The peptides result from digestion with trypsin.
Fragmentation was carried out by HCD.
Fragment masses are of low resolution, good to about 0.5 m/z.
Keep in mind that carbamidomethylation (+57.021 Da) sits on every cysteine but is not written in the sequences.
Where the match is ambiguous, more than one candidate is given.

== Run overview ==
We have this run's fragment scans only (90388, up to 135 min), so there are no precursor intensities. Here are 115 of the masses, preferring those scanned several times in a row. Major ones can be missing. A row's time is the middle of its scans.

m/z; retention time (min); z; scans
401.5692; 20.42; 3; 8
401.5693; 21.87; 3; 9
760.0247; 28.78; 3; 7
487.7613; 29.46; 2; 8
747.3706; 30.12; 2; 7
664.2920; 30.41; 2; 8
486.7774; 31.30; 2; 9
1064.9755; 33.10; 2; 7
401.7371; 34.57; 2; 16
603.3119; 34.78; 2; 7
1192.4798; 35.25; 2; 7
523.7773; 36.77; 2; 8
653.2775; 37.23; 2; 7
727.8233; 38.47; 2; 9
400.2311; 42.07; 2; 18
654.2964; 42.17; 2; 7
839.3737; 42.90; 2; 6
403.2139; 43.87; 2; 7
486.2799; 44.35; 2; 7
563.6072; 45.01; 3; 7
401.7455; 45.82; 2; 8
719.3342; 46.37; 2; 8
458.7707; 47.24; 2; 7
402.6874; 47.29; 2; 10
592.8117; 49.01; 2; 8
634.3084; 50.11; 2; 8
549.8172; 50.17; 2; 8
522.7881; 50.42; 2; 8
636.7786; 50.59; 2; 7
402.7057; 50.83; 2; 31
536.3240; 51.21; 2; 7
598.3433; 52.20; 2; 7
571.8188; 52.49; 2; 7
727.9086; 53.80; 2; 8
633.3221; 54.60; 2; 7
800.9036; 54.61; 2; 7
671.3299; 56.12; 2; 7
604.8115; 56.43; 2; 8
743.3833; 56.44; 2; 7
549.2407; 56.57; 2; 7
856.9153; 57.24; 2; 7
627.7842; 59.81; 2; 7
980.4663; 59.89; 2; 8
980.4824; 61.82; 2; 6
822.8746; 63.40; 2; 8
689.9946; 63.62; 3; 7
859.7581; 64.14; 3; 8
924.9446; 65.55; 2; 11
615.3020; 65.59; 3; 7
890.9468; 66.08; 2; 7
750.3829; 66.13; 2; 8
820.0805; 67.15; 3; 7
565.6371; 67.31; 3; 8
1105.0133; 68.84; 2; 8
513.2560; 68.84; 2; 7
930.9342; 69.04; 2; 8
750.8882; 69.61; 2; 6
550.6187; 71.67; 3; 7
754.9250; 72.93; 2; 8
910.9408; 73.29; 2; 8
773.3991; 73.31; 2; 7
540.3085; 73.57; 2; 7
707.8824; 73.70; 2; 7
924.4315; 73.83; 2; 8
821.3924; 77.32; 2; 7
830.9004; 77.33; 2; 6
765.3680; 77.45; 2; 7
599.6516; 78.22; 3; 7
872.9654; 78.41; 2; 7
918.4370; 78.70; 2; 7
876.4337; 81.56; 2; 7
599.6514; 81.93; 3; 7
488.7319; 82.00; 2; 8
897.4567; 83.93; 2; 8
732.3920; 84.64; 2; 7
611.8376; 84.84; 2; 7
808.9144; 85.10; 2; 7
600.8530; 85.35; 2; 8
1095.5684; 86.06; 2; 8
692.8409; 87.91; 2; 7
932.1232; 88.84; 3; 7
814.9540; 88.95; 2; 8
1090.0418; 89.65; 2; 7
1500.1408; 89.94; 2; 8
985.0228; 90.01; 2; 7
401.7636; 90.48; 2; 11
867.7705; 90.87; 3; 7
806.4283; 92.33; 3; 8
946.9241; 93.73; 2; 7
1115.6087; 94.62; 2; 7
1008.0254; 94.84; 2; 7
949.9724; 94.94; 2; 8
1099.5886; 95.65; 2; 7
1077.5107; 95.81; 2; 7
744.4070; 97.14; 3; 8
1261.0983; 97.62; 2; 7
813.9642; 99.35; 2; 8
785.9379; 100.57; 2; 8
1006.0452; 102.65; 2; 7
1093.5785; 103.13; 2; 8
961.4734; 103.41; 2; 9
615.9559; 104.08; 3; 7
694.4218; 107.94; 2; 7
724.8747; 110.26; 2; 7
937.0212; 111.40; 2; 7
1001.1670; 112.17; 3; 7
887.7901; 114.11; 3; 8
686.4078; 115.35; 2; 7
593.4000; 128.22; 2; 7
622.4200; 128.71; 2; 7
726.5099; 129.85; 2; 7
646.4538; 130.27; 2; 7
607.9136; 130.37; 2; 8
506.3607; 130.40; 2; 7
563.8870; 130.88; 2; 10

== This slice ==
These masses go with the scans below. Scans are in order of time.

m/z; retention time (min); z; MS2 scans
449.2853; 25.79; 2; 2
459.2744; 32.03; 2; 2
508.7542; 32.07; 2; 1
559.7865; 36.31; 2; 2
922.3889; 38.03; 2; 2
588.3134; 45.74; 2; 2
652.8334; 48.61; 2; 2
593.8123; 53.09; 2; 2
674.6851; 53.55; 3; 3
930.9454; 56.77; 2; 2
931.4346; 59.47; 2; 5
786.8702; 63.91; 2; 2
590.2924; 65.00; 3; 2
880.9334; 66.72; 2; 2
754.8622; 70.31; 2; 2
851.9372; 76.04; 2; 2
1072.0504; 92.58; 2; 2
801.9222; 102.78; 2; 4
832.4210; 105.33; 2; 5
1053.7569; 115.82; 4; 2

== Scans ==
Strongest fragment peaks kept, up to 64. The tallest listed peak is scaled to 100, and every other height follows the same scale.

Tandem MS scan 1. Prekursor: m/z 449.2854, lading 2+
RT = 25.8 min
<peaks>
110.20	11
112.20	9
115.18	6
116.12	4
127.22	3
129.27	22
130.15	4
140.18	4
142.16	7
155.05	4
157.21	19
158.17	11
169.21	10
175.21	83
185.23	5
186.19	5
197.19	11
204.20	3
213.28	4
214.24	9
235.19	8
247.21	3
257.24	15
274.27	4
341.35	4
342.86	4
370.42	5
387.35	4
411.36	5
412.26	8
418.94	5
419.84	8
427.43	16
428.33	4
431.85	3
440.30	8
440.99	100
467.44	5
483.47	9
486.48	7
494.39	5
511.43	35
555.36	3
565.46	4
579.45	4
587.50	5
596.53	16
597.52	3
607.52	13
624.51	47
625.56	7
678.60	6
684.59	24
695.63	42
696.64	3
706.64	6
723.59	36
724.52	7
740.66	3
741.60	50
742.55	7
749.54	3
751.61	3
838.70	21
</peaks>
Annotated peaks:
m/z 175.21: y1 +R
m/z 274.27: y2 +V
m/z 387.35: y3 +L
m/z 486.48: y4 +V
m/z 587.50: y5 +T
m/z 684.59: y6 +P
m/z 342.86: y6^2
m/z 741.60: y7 +G
m/z 214.24: b2 +RG
m/z 412.26: b4 +PT
m/z 511.43: b5 +V
m/z 624.51: b6 +L
m/z 723.59: b7 +V
m/z 157.21: y1-18
m/z 257.24: y2-17
m/z 370.42: y3-17
m/z 197.19: b2-17
m/z 494.39: b5-17
m/z 607.52: b6-17
m/z 129.27: a1
m/z 186.19: a2
m/z 483.47: a5
m/z 596.53: a6
m/z 440.30: parent-18^2
m/z 625.56: b6 13C
m/z 742.55: y7 13C
Potential peptides:
1) RGPTVLVR 0.99

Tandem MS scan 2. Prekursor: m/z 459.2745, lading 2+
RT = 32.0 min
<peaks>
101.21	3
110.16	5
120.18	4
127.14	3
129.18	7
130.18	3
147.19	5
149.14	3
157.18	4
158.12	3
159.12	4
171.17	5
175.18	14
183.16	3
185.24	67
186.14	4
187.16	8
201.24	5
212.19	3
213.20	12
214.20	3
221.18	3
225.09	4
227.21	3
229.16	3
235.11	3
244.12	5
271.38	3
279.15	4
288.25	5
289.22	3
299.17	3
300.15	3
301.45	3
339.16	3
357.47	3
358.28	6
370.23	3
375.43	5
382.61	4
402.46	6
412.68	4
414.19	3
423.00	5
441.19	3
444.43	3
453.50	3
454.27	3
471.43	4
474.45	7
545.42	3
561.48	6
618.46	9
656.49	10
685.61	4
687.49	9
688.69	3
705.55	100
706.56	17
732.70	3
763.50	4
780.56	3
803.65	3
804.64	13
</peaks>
Annotated peaks:
m/z 175.18: y1 +R
m/z 375.43: y3 +TV
m/z 474.45: y4 +V
m/z 561.48: y5 +S
m/z 618.46: y6 +G
m/z 705.55: y7 +S
m/z 804.64: y8 +V
m/z 213.20: b2 +LV
m/z 444.43: b5 +SGS
m/z 687.49: y7-18
m/z 185.24: a2
m/z 688.69: y7-18 13C
m/z 706.56: y7 13C
Potential peptides:
1) LVSGSVTVR 0.99

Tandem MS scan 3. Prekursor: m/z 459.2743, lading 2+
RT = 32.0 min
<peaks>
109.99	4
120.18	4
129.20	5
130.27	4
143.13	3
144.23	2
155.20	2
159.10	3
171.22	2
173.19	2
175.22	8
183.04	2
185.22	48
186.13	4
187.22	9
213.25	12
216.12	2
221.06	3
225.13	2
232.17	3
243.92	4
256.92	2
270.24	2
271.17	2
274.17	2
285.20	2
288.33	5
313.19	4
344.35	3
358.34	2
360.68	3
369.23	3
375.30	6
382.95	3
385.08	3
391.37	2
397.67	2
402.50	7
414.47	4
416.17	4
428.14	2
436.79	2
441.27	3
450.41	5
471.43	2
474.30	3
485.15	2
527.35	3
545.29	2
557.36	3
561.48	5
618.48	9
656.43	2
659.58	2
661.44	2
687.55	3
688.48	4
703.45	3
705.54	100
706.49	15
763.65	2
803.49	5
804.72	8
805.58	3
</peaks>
Same precursor as scan 2 and at about the same time. The peaks in common include scan 2's b2, y1, y3, y5, y6, y7 and y8.
Annotated peaks:
m/z 175.22: y1 +R
m/z 375.30: y3 +TV
m/z 561.48: y5 +SV
m/z 618.48: y6 +G
m/z 705.54: y7 +S
m/z 804.72: y8 +V
m/z 213.25: b2 +LV
m/z 358.34: y3-17
m/z 687.55: y7-18
m/z 688.48: y7-17
m/z 185.22: a2
m/z 706.49: y7 13C
m/z 805.58: y8 13C
Potential peptides:
1) LVSGSVTVR 0.99

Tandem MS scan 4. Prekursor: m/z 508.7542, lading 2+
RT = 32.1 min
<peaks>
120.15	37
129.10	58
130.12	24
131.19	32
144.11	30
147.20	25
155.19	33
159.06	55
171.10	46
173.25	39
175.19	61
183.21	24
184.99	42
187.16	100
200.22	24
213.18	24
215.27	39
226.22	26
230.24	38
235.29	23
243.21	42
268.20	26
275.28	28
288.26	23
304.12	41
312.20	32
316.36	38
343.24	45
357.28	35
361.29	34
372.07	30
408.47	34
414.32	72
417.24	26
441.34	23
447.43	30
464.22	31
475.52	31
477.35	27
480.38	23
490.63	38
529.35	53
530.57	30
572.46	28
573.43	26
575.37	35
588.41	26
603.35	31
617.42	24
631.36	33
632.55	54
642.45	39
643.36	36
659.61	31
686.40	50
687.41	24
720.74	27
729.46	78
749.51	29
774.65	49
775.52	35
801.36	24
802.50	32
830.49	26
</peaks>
Annotated peaks:
m/z 175.19: y1 +R
m/z 343.24: y3 +PA
m/z 414.32: y4 +A
m/z 529.35: y5 +D
m/z 642.45: y6 +L
m/z 729.46: y7 +S
m/z 830.49: y8 +T
m/z 187.16: b2 +DA
m/z 288.26: b3 +T
m/z 603.35: b6 +SLD
m/z 159.06: a2
Potential peptides:
1) DATSLDAPAR 0.99

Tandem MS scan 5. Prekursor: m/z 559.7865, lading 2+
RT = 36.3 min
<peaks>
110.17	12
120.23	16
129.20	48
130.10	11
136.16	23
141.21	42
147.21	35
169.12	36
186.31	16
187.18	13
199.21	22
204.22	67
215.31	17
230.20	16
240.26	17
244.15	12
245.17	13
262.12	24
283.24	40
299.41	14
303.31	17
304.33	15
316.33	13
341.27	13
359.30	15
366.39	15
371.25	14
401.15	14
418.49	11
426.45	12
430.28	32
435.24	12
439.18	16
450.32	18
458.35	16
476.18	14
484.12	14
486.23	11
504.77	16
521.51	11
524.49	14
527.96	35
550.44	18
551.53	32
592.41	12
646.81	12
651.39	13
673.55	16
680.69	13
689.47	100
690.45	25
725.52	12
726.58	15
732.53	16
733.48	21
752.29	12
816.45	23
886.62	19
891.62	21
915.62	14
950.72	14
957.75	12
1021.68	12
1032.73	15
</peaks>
Annotated peaks:
m/z 147.21: y1 +K
m/z 204.22: y2 +G
m/z 303.31: y3 +V
m/z 450.32: y4 +F
m/z 521.51: y5 +A
m/z 592.41: y6 +A
m/z 689.47: y7 +P
m/z 1021.68: y10 +ANM(ox)
m/z 169.12: b2 +PA
m/z 283.24: b3 +N
m/z 430.28: b4 +M(ox)
m/z 816.45: b8
m/z 915.62: b9 +V
m/z 129.20: y1-18
m/z 651.39: b7-18
m/z 141.21: a2
m/z 120.23: Imm-F
m/z 690.45: y7 13C
Potential peptides:
1) PANM(ox)PAAFVGK 0.99

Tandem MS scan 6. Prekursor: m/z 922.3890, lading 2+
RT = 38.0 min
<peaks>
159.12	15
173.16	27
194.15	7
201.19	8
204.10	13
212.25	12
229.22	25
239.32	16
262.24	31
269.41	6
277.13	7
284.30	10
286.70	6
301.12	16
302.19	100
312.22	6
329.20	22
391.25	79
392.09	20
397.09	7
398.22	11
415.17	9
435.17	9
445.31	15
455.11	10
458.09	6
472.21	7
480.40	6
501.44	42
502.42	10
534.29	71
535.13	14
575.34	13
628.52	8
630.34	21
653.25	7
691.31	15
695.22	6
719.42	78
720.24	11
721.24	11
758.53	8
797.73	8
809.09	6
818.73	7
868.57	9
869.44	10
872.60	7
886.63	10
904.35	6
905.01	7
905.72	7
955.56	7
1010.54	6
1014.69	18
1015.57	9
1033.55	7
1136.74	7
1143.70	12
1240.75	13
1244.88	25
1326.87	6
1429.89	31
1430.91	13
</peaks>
Annotated peaks: none
Potential peptides: unidentified

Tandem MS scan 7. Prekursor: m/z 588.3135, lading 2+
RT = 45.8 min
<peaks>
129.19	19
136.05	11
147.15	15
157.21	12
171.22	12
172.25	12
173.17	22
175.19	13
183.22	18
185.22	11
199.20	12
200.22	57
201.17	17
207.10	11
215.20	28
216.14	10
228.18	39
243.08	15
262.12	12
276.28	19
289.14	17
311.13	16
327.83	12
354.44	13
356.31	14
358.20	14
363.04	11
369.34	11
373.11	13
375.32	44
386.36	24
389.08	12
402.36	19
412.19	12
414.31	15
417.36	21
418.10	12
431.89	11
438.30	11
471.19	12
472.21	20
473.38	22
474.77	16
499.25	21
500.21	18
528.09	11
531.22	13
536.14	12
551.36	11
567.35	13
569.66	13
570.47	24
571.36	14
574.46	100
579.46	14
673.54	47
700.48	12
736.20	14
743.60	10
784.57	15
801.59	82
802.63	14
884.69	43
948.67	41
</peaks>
Annotated peaks:
m/z 175.19: y1 +R
m/z 289.14: y2 +N
m/z 402.36: y3 +L
m/z 473.38: y4 +A
m/z 574.46: y5 +T
m/z 673.54: y6 +V
m/z 801.59: y7 +Q
m/z 948.67: y8 +M(ox)
m/z 228.18: b2 +NL
m/z 375.32: b3 +M(ox)
m/z 157.21: y1-18
m/z 784.57: y7-17
m/z 358.20: b3-17
m/z 200.22: a2
m/z 579.46: parent-18^2
m/z 802.63: y7 13C
Potential peptides:
1) NLM(ox)QVTALNR 0.99

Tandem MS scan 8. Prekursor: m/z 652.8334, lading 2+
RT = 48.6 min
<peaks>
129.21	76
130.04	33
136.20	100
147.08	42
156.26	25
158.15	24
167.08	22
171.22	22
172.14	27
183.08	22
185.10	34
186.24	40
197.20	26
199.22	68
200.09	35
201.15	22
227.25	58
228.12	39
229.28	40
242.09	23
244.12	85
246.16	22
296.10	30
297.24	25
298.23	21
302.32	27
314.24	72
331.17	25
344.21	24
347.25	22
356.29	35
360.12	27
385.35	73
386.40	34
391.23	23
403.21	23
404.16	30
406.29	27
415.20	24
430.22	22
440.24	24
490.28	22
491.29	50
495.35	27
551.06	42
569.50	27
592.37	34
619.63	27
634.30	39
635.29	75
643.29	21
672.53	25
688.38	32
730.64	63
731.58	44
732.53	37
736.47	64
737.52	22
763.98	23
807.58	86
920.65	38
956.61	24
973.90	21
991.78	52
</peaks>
Annotated peaks:
m/z 736.47: y6
m/z 807.58: y7 +A
m/z 920.65: y8 +L
m/z 991.78: y9 +A
m/z 186.24: b2 +NA
m/z 314.24: b3 +Q
m/z 385.35: b4 +A
m/z 569.50: b6 +LA
m/z 129.21: y1-18
m/z 158.15: a2
Potential peptides:
1) NAQALAGEFQQK 0.99

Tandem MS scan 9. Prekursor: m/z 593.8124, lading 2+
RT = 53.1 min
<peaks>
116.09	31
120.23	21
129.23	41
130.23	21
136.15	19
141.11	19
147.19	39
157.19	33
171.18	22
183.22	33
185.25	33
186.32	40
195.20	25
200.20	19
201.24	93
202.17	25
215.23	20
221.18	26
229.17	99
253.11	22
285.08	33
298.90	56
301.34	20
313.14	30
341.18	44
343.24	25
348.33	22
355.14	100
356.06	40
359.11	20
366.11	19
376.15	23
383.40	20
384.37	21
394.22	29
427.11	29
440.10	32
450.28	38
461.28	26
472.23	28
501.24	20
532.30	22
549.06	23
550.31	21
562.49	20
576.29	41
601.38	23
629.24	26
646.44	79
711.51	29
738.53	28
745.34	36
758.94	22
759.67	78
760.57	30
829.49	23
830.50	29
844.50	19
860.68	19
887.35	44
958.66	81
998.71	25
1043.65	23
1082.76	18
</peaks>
Annotated peaks:
m/z 461.28: y4
m/z 532.30: y5 +A
m/z 646.44: y6 +N
m/z 759.67: y7 +L
m/z 830.50: y8 +A
m/z 887.35: y9 +G
m/z 958.66: y10 +A
m/z 229.17: b2 +DL
m/z 157.19: y1-18
m/z 201.24: a2
m/z 760.57: y7 13C
Potential peptides:
1) DLAGALNAGQTR 0.99

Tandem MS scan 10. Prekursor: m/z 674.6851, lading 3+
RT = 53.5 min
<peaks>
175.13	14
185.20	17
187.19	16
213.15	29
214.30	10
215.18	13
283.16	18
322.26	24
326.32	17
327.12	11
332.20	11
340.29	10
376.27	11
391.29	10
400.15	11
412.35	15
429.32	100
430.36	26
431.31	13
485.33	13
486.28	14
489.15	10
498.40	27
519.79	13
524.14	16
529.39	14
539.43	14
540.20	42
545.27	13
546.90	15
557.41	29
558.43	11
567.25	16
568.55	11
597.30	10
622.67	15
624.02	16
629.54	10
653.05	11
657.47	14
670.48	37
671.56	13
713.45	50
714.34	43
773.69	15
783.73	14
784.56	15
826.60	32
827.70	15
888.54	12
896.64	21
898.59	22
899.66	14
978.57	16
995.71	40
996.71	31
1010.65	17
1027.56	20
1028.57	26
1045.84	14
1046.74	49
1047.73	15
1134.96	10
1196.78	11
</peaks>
Annotated peaks:
m/z 332.20: y3 +GQK
m/z 429.32: y4 +P
m/z 215.18: y4^2
m/z 557.41: y5 +Q
m/z 670.48: y6 +I
m/z 898.59: y8 +DL
m/z 995.71: y9 +P
m/z 498.40: y9^2
m/z 1196.78: y11 +SN
m/z 185.20: b2 +IA
m/z 322.26: b3 +H
m/z 485.33: b4 +Y
m/z 713.45: b6 +NN
m/z 826.60: b7 +I
m/z 1027.56: b9 +SN
m/z 412.35: y4-17
m/z 978.57: y9-17
m/z 430.36: y4 13C
m/z 558.43: y5 13C
m/z 671.56: y6 13C
m/z 827.70: b7 13C
m/z 899.66: y8 13C
m/z 996.71: y9 13C
Potential peptides:
1) IAHYNNISNPDLIQPGQK 0.99

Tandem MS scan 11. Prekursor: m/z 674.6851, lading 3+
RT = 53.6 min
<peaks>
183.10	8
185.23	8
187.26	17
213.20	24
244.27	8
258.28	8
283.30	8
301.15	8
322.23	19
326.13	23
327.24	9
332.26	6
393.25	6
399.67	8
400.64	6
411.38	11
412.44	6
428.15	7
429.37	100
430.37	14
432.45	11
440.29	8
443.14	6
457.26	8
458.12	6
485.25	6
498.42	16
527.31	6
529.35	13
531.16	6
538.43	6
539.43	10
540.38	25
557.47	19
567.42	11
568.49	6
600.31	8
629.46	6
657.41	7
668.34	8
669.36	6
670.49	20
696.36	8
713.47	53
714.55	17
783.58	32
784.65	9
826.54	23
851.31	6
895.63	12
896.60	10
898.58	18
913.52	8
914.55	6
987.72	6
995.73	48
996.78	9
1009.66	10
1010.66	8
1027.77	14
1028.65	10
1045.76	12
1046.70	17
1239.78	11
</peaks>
Same precursor as scan 10 and at about the same time. Shared peaks include that scan's b7, y3, y4, y5, y6, y8, y9 and y9^2.
Annotated peaks:
m/z 332.26: y3 +GQK
m/z 429.37: y4 +P
m/z 557.47: y5 +Q
m/z 670.49: y6 +I
m/z 783.58: y7 +L
m/z 898.58: y8 +D
m/z 995.73: y9 +P
m/z 498.42: y9^2
m/z 851.31: y15^2
m/z 185.23: b2 +IA
m/z 322.23: b3 +H
m/z 485.25: b4 +Y
m/z 713.47: b6 +NN
m/z 826.54: b7 +I
m/z 913.52: b8 +S
m/z 1239.78: b11 +NPD
m/z 258.28: y2-17
m/z 411.38: y4-18
m/z 539.43: y5-18
m/z 540.38: y5-17
m/z 696.36: b6-17
m/z 895.63: b8-18
m/z 430.37: y4 13C
m/z 714.55: b6 13C
m/z 784.65: y7 13C
m/z 914.55: b8 13C
m/z 996.78: y9 13C
Potential peptides:
1) IAHYNNISNPDLIQPGQK 0.99

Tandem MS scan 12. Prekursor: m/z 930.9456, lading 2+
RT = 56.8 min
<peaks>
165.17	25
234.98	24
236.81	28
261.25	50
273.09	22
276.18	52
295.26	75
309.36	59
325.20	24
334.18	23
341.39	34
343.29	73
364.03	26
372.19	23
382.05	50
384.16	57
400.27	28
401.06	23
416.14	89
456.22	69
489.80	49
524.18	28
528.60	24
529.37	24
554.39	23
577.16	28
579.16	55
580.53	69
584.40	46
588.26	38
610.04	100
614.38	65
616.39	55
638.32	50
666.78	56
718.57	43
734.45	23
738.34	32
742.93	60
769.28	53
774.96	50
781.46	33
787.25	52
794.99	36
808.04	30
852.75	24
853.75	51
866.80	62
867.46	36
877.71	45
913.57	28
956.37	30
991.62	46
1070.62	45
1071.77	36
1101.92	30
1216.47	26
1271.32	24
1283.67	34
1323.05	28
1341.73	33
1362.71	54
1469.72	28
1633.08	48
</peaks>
Annotated peaks:
m/z 528.60: y5
m/z 1070.62: y11
m/z 1362.71: y13 +EY
m/z 1633.08: y16 +NGV
m/z 400.27: b4
m/z 808.04: y16-18^2
m/z 372.19: a4
m/z 325.20: b3-18 or y3-18
m/z 343.29: y3 or b3
m/z 1071.77: y11 13C
Potential peptides:
1) DLNGVEYGSGINNGQPAR 0.90

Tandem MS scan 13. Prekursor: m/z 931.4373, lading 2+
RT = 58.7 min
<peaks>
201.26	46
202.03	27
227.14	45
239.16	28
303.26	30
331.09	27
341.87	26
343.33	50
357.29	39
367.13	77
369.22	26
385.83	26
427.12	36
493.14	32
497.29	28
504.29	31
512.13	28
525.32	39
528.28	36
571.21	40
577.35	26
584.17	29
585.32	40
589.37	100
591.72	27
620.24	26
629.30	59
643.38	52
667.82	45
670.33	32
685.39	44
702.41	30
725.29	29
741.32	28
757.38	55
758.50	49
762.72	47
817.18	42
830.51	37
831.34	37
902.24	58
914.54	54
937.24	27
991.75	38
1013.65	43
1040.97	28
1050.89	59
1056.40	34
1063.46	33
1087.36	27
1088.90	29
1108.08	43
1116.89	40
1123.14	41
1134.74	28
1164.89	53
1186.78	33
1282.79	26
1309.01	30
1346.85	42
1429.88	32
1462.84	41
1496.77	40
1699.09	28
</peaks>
Annotated peaks:
m/z 343.33: y3 +PAR
m/z 528.28: y5 +GQ
m/z 643.38: y6 +N(deam)
m/z 757.38: y7 +N
m/z 1462.84: y14
m/z 830.51: b8-18
m/z 201.26: a2
Potential peptides:
1) DLNGVEYGSGINN(deam)GQPAR 0.65

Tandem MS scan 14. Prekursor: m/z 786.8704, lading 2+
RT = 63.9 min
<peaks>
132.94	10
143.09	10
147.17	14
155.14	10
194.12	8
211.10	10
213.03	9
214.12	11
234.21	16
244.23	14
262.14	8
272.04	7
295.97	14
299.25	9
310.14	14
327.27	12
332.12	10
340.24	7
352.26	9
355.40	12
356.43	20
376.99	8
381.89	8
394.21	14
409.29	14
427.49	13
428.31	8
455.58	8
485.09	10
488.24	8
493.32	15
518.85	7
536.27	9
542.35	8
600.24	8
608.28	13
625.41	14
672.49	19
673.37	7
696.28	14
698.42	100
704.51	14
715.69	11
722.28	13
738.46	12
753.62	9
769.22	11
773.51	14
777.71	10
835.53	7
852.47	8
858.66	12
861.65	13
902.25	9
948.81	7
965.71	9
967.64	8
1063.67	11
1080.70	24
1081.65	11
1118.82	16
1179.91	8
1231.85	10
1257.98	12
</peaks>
Annotated peaks:
m/z 147.17: y1 +K
m/z 234.21: y2 +S
m/z 394.21: y3 +C
m/z 493.32: y4 +V
m/z 608.28: y5 +D
m/z 1063.67: y9
m/z 625.41: b6
m/z 738.46: b7 +L
m/z 852.47: b8 +N
m/z 1080.70: b10 +LD
m/z 1081.65: b10 13C
Potential peptides:
1) (fo)-STVGHDLNLDVCSK 0.85

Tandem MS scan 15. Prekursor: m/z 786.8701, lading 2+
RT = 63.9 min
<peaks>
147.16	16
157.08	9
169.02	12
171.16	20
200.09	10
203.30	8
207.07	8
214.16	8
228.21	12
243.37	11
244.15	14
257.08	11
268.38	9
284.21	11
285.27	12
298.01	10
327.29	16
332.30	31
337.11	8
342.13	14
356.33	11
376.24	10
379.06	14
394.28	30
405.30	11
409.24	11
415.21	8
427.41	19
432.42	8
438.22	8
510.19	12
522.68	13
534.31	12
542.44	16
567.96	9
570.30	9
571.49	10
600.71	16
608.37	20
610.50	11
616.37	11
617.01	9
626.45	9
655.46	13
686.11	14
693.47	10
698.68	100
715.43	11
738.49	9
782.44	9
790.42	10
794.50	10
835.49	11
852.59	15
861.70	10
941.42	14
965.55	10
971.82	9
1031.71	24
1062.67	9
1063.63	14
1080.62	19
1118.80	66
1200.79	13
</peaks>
Same precursor as scan 14 and at about the same time. The peaks in common include scan 14's b7, b8, b10, y1, y3, y5 and y9.
Annotated peaks:
m/z 147.16: y1 +K
m/z 394.28: y3 +CS
m/z 608.37: y5 +DV
m/z 835.49: y7 +NL
m/z 1063.63: y9 +DL
m/z 1200.79: y10 +H
m/z 510.19: b5
m/z 738.49: b7 +DL
m/z 852.59: b8 +N
m/z 965.55: b9 +L
m/z 1080.62: b10 +D
m/z 376.24: y3-18
m/z 1062.67: b10-18
Potential peptides:
1) (fo)-STVGHDLNLDVCSK 0.80

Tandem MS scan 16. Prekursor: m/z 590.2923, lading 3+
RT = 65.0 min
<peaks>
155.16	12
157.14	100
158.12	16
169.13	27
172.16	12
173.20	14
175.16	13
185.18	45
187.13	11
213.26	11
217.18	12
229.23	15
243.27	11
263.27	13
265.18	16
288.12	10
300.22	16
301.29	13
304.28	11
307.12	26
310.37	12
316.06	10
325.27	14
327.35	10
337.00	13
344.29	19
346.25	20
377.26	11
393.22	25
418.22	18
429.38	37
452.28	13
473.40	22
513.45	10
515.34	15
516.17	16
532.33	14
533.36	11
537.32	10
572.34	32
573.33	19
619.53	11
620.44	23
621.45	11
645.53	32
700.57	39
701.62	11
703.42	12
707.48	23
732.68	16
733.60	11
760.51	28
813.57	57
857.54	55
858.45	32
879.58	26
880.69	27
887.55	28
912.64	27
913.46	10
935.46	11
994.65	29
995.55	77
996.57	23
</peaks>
Annotated peaks:
m/z 175.16: y1 +R
m/z 418.22: y4 +AGD
m/z 533.36: y5 +D
m/z 703.42: y7 +LG
m/z 760.51: y8 +G
m/z 857.54: y9 +P
m/z 429.38: y9^2
m/z 645.53: y13^2
m/z 537.32: b5
m/z 700.57: b6 +Y
m/z 813.57: b7 +I
m/z 912.64: b8 +V
m/z 515.34: y5-18
m/z 325.27: b3-18
m/z 701.62: b6 13C
m/z 858.45: y9 13C
m/z 913.46: b8 13C
Potential peptides:
1) LNDHGYIVPGLGDAGDR 0.99

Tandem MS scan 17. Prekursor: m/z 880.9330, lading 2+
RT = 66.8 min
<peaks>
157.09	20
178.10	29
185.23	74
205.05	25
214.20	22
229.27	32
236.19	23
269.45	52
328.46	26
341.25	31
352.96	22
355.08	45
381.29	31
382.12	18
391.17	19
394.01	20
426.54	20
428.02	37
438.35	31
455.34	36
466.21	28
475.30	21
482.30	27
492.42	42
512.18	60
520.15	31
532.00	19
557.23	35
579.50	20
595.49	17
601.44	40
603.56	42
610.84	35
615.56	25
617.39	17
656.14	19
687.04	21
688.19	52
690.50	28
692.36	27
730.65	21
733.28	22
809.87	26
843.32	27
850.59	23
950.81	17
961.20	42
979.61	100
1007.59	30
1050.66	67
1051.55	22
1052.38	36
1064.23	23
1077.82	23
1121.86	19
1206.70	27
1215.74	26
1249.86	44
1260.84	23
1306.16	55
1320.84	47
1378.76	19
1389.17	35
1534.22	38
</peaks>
Annotated peaks:
m/z 603.56: y5
m/z 979.61: y8 +CTD
m/z 1050.66: y9 +A
m/z 1121.86: y10 +A
m/z 1249.86: y11 +Q
m/z 1320.84: y12 +A
m/z 229.27: b2 +DL
m/z 328.46: b3 +V
m/z 1051.55: y9 13C
Potential peptides:
1) DLVLAQAACTDSNINR 0.99

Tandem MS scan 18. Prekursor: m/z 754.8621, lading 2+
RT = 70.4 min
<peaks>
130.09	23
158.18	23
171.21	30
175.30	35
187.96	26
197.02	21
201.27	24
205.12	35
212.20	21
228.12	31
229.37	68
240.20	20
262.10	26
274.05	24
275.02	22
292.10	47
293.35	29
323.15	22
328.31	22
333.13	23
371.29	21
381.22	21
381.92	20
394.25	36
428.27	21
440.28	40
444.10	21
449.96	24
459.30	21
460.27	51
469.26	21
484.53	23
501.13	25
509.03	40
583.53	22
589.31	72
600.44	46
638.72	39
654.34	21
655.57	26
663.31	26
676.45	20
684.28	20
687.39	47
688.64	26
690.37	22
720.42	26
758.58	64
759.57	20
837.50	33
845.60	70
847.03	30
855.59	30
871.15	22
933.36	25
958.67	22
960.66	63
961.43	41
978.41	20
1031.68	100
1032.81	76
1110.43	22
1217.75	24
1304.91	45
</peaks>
Annotated peaks:
m/z 175.30: y1 +R
m/z 600.44: y5
m/z 687.39: y6 +S
m/z 758.58: y7 +A
m/z 845.60: y8 +S
m/z 960.66: y9 +D
m/z 1031.68: y10 +A
m/z 1217.75: y11 +W
m/z 1304.91: y12 +S
m/z 205.12: b2 +GM(ox)
m/z 292.10: b3 +S
m/z 158.18: y1-17
m/z 469.26: y4-18
m/z 583.53: y5-17
m/z 274.05: b3-18
m/z 460.27: b4-18
m/z 759.57: y7 13C
m/z 1032.81: y10 13C
Potential peptides:
1) GM(ox)SWADSASLQAIR 0.99

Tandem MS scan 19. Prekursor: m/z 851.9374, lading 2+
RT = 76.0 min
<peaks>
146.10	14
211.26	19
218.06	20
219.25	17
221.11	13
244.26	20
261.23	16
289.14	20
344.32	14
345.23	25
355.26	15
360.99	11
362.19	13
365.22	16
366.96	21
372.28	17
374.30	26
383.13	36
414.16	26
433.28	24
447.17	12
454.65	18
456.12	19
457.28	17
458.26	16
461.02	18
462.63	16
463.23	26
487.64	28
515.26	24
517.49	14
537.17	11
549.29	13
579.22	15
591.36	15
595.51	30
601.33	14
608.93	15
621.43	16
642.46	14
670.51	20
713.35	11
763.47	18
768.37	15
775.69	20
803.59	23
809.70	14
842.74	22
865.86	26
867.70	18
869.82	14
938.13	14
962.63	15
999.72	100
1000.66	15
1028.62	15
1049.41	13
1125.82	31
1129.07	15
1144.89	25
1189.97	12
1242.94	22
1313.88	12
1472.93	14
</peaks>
Annotated peaks: none
Potential peptides: unassigned

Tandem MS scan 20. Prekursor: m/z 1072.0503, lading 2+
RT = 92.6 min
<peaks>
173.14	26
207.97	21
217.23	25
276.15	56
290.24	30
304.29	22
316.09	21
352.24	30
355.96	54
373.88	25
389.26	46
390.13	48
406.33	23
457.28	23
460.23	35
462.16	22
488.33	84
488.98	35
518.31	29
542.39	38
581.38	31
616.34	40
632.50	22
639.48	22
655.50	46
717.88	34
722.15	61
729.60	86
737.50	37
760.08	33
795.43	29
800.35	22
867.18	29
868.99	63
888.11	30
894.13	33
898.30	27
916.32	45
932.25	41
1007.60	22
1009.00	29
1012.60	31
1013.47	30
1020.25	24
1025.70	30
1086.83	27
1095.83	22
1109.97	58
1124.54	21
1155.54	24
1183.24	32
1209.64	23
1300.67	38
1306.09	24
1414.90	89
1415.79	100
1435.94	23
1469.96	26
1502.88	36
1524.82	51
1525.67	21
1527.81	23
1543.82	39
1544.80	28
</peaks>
Annotated peaks:
m/z 390.13: y4
m/z 518.31: y5 +Q
m/z 1414.90: y13
m/z 389.26: b3 +IFQ
m/z 488.33: b4 +V
m/z 729.60: b6 +LQ
Potential peptides:
1) IFQVLQPEEEAVEIQEGGK 0.90

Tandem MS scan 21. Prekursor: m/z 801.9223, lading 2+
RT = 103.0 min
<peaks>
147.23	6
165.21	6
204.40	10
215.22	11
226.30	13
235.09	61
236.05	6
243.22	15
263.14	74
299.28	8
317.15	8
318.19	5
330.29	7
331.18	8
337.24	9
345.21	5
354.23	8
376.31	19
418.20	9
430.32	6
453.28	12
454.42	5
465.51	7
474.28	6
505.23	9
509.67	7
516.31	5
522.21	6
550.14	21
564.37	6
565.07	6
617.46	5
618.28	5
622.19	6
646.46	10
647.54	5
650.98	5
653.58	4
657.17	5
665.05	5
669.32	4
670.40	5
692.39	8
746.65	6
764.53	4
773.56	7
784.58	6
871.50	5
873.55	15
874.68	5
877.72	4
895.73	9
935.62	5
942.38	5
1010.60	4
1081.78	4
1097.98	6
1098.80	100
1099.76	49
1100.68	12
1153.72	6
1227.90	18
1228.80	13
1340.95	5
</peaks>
Annotated peaks:
m/z 147.23: y1 +K
m/z 204.40: y2 +G
m/z 317.15: y3 +L
m/z 430.32: y4 +L
m/z 646.46: y6 +SE
m/z 873.55: y8 +QV
m/z 1098.80: y10 +PQ
m/z 550.14: y10^2
m/z 1227.90: y11 +E
m/z 1340.95: y12 +I
m/z 263.14: b2 +DF
m/z 376.31: b3 +I
m/z 505.23: b4 +E
m/z 299.28: y3-18
m/z 1081.78: y10-17
m/z 235.09: a2
m/z 647.54: y6 13C
m/z 874.68: y8 13C
m/z 1099.76: y10 13C
m/z 1228.80: y11 13C
Potential peptides:
1) DFIEPQQVSELLGK 0.99

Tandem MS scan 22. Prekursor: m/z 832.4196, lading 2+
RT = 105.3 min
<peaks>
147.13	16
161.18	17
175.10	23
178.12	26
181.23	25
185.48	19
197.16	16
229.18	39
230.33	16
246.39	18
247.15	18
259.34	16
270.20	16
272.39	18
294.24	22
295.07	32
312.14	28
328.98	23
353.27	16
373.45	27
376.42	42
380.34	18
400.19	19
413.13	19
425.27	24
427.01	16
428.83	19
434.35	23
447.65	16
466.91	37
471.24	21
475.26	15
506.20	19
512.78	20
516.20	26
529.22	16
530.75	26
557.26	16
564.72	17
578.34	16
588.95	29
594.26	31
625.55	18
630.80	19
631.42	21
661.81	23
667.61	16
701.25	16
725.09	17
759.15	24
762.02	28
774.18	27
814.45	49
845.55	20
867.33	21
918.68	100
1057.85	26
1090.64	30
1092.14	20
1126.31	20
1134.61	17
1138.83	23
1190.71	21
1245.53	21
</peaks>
Annotated peaks:
m/z 175.10: y1 +R
m/z 246.39: y2 +A
m/z 506.20: y4 +IF
m/z 918.68: y8
m/z 1090.64: y10 +GD
m/z 229.18: b2 +LD
m/z 376.42: b3 +F
m/z 475.26: b4 +V
m/z 631.42: b6 +VG
Potential peptides:
1) LDFVVGDPEDAIFAR 0.99

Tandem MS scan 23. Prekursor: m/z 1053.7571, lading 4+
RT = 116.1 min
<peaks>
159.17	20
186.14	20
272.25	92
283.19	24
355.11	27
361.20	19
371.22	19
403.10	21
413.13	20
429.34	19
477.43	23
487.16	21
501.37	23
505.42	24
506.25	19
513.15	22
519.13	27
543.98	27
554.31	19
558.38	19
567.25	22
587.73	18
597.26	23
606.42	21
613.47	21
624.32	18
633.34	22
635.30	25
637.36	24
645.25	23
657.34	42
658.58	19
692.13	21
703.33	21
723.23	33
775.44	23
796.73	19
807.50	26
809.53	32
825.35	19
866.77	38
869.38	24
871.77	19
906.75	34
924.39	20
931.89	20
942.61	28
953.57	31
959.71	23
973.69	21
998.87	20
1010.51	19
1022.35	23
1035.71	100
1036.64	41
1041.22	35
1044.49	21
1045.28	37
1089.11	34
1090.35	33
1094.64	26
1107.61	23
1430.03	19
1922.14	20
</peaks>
Annotated peaks: none
Potential peptides: unidentified

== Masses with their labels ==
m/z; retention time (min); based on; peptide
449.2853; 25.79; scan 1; RGPTVLVR
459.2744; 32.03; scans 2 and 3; LVSGSVTVR
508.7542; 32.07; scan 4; DATSLDAPAR
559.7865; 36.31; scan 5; PANM(ox)PAAFVGK
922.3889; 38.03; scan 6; unassigned
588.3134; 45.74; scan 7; NLM(ox)QVTALNR
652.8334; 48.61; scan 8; NAQALAGEFQQK
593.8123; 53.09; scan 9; DLAGALNAGQTR
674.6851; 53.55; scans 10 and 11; IAHYNNISNPDLIQPGQK
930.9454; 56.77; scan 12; DLNGVEYGSGINNGQPAR
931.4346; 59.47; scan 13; DLNGVEYGSGINN(deam)GQPAR (uncertain)
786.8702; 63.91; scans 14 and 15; (fo)-STVGHDLNLDVCSK
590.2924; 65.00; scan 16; LNDHGYIVPGLGDAGDR
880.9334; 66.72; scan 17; DLVLAQAACTDSNINR
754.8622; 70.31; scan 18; GM(ox)SWADSASLQAIR
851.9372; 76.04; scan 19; unassigned
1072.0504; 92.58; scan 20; IFQVLQPEEEAVEIQEGGK
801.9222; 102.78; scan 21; DFIEPQQVSELLGK
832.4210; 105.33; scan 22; LDFVVGDPEDAIFAR
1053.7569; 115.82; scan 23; unassigned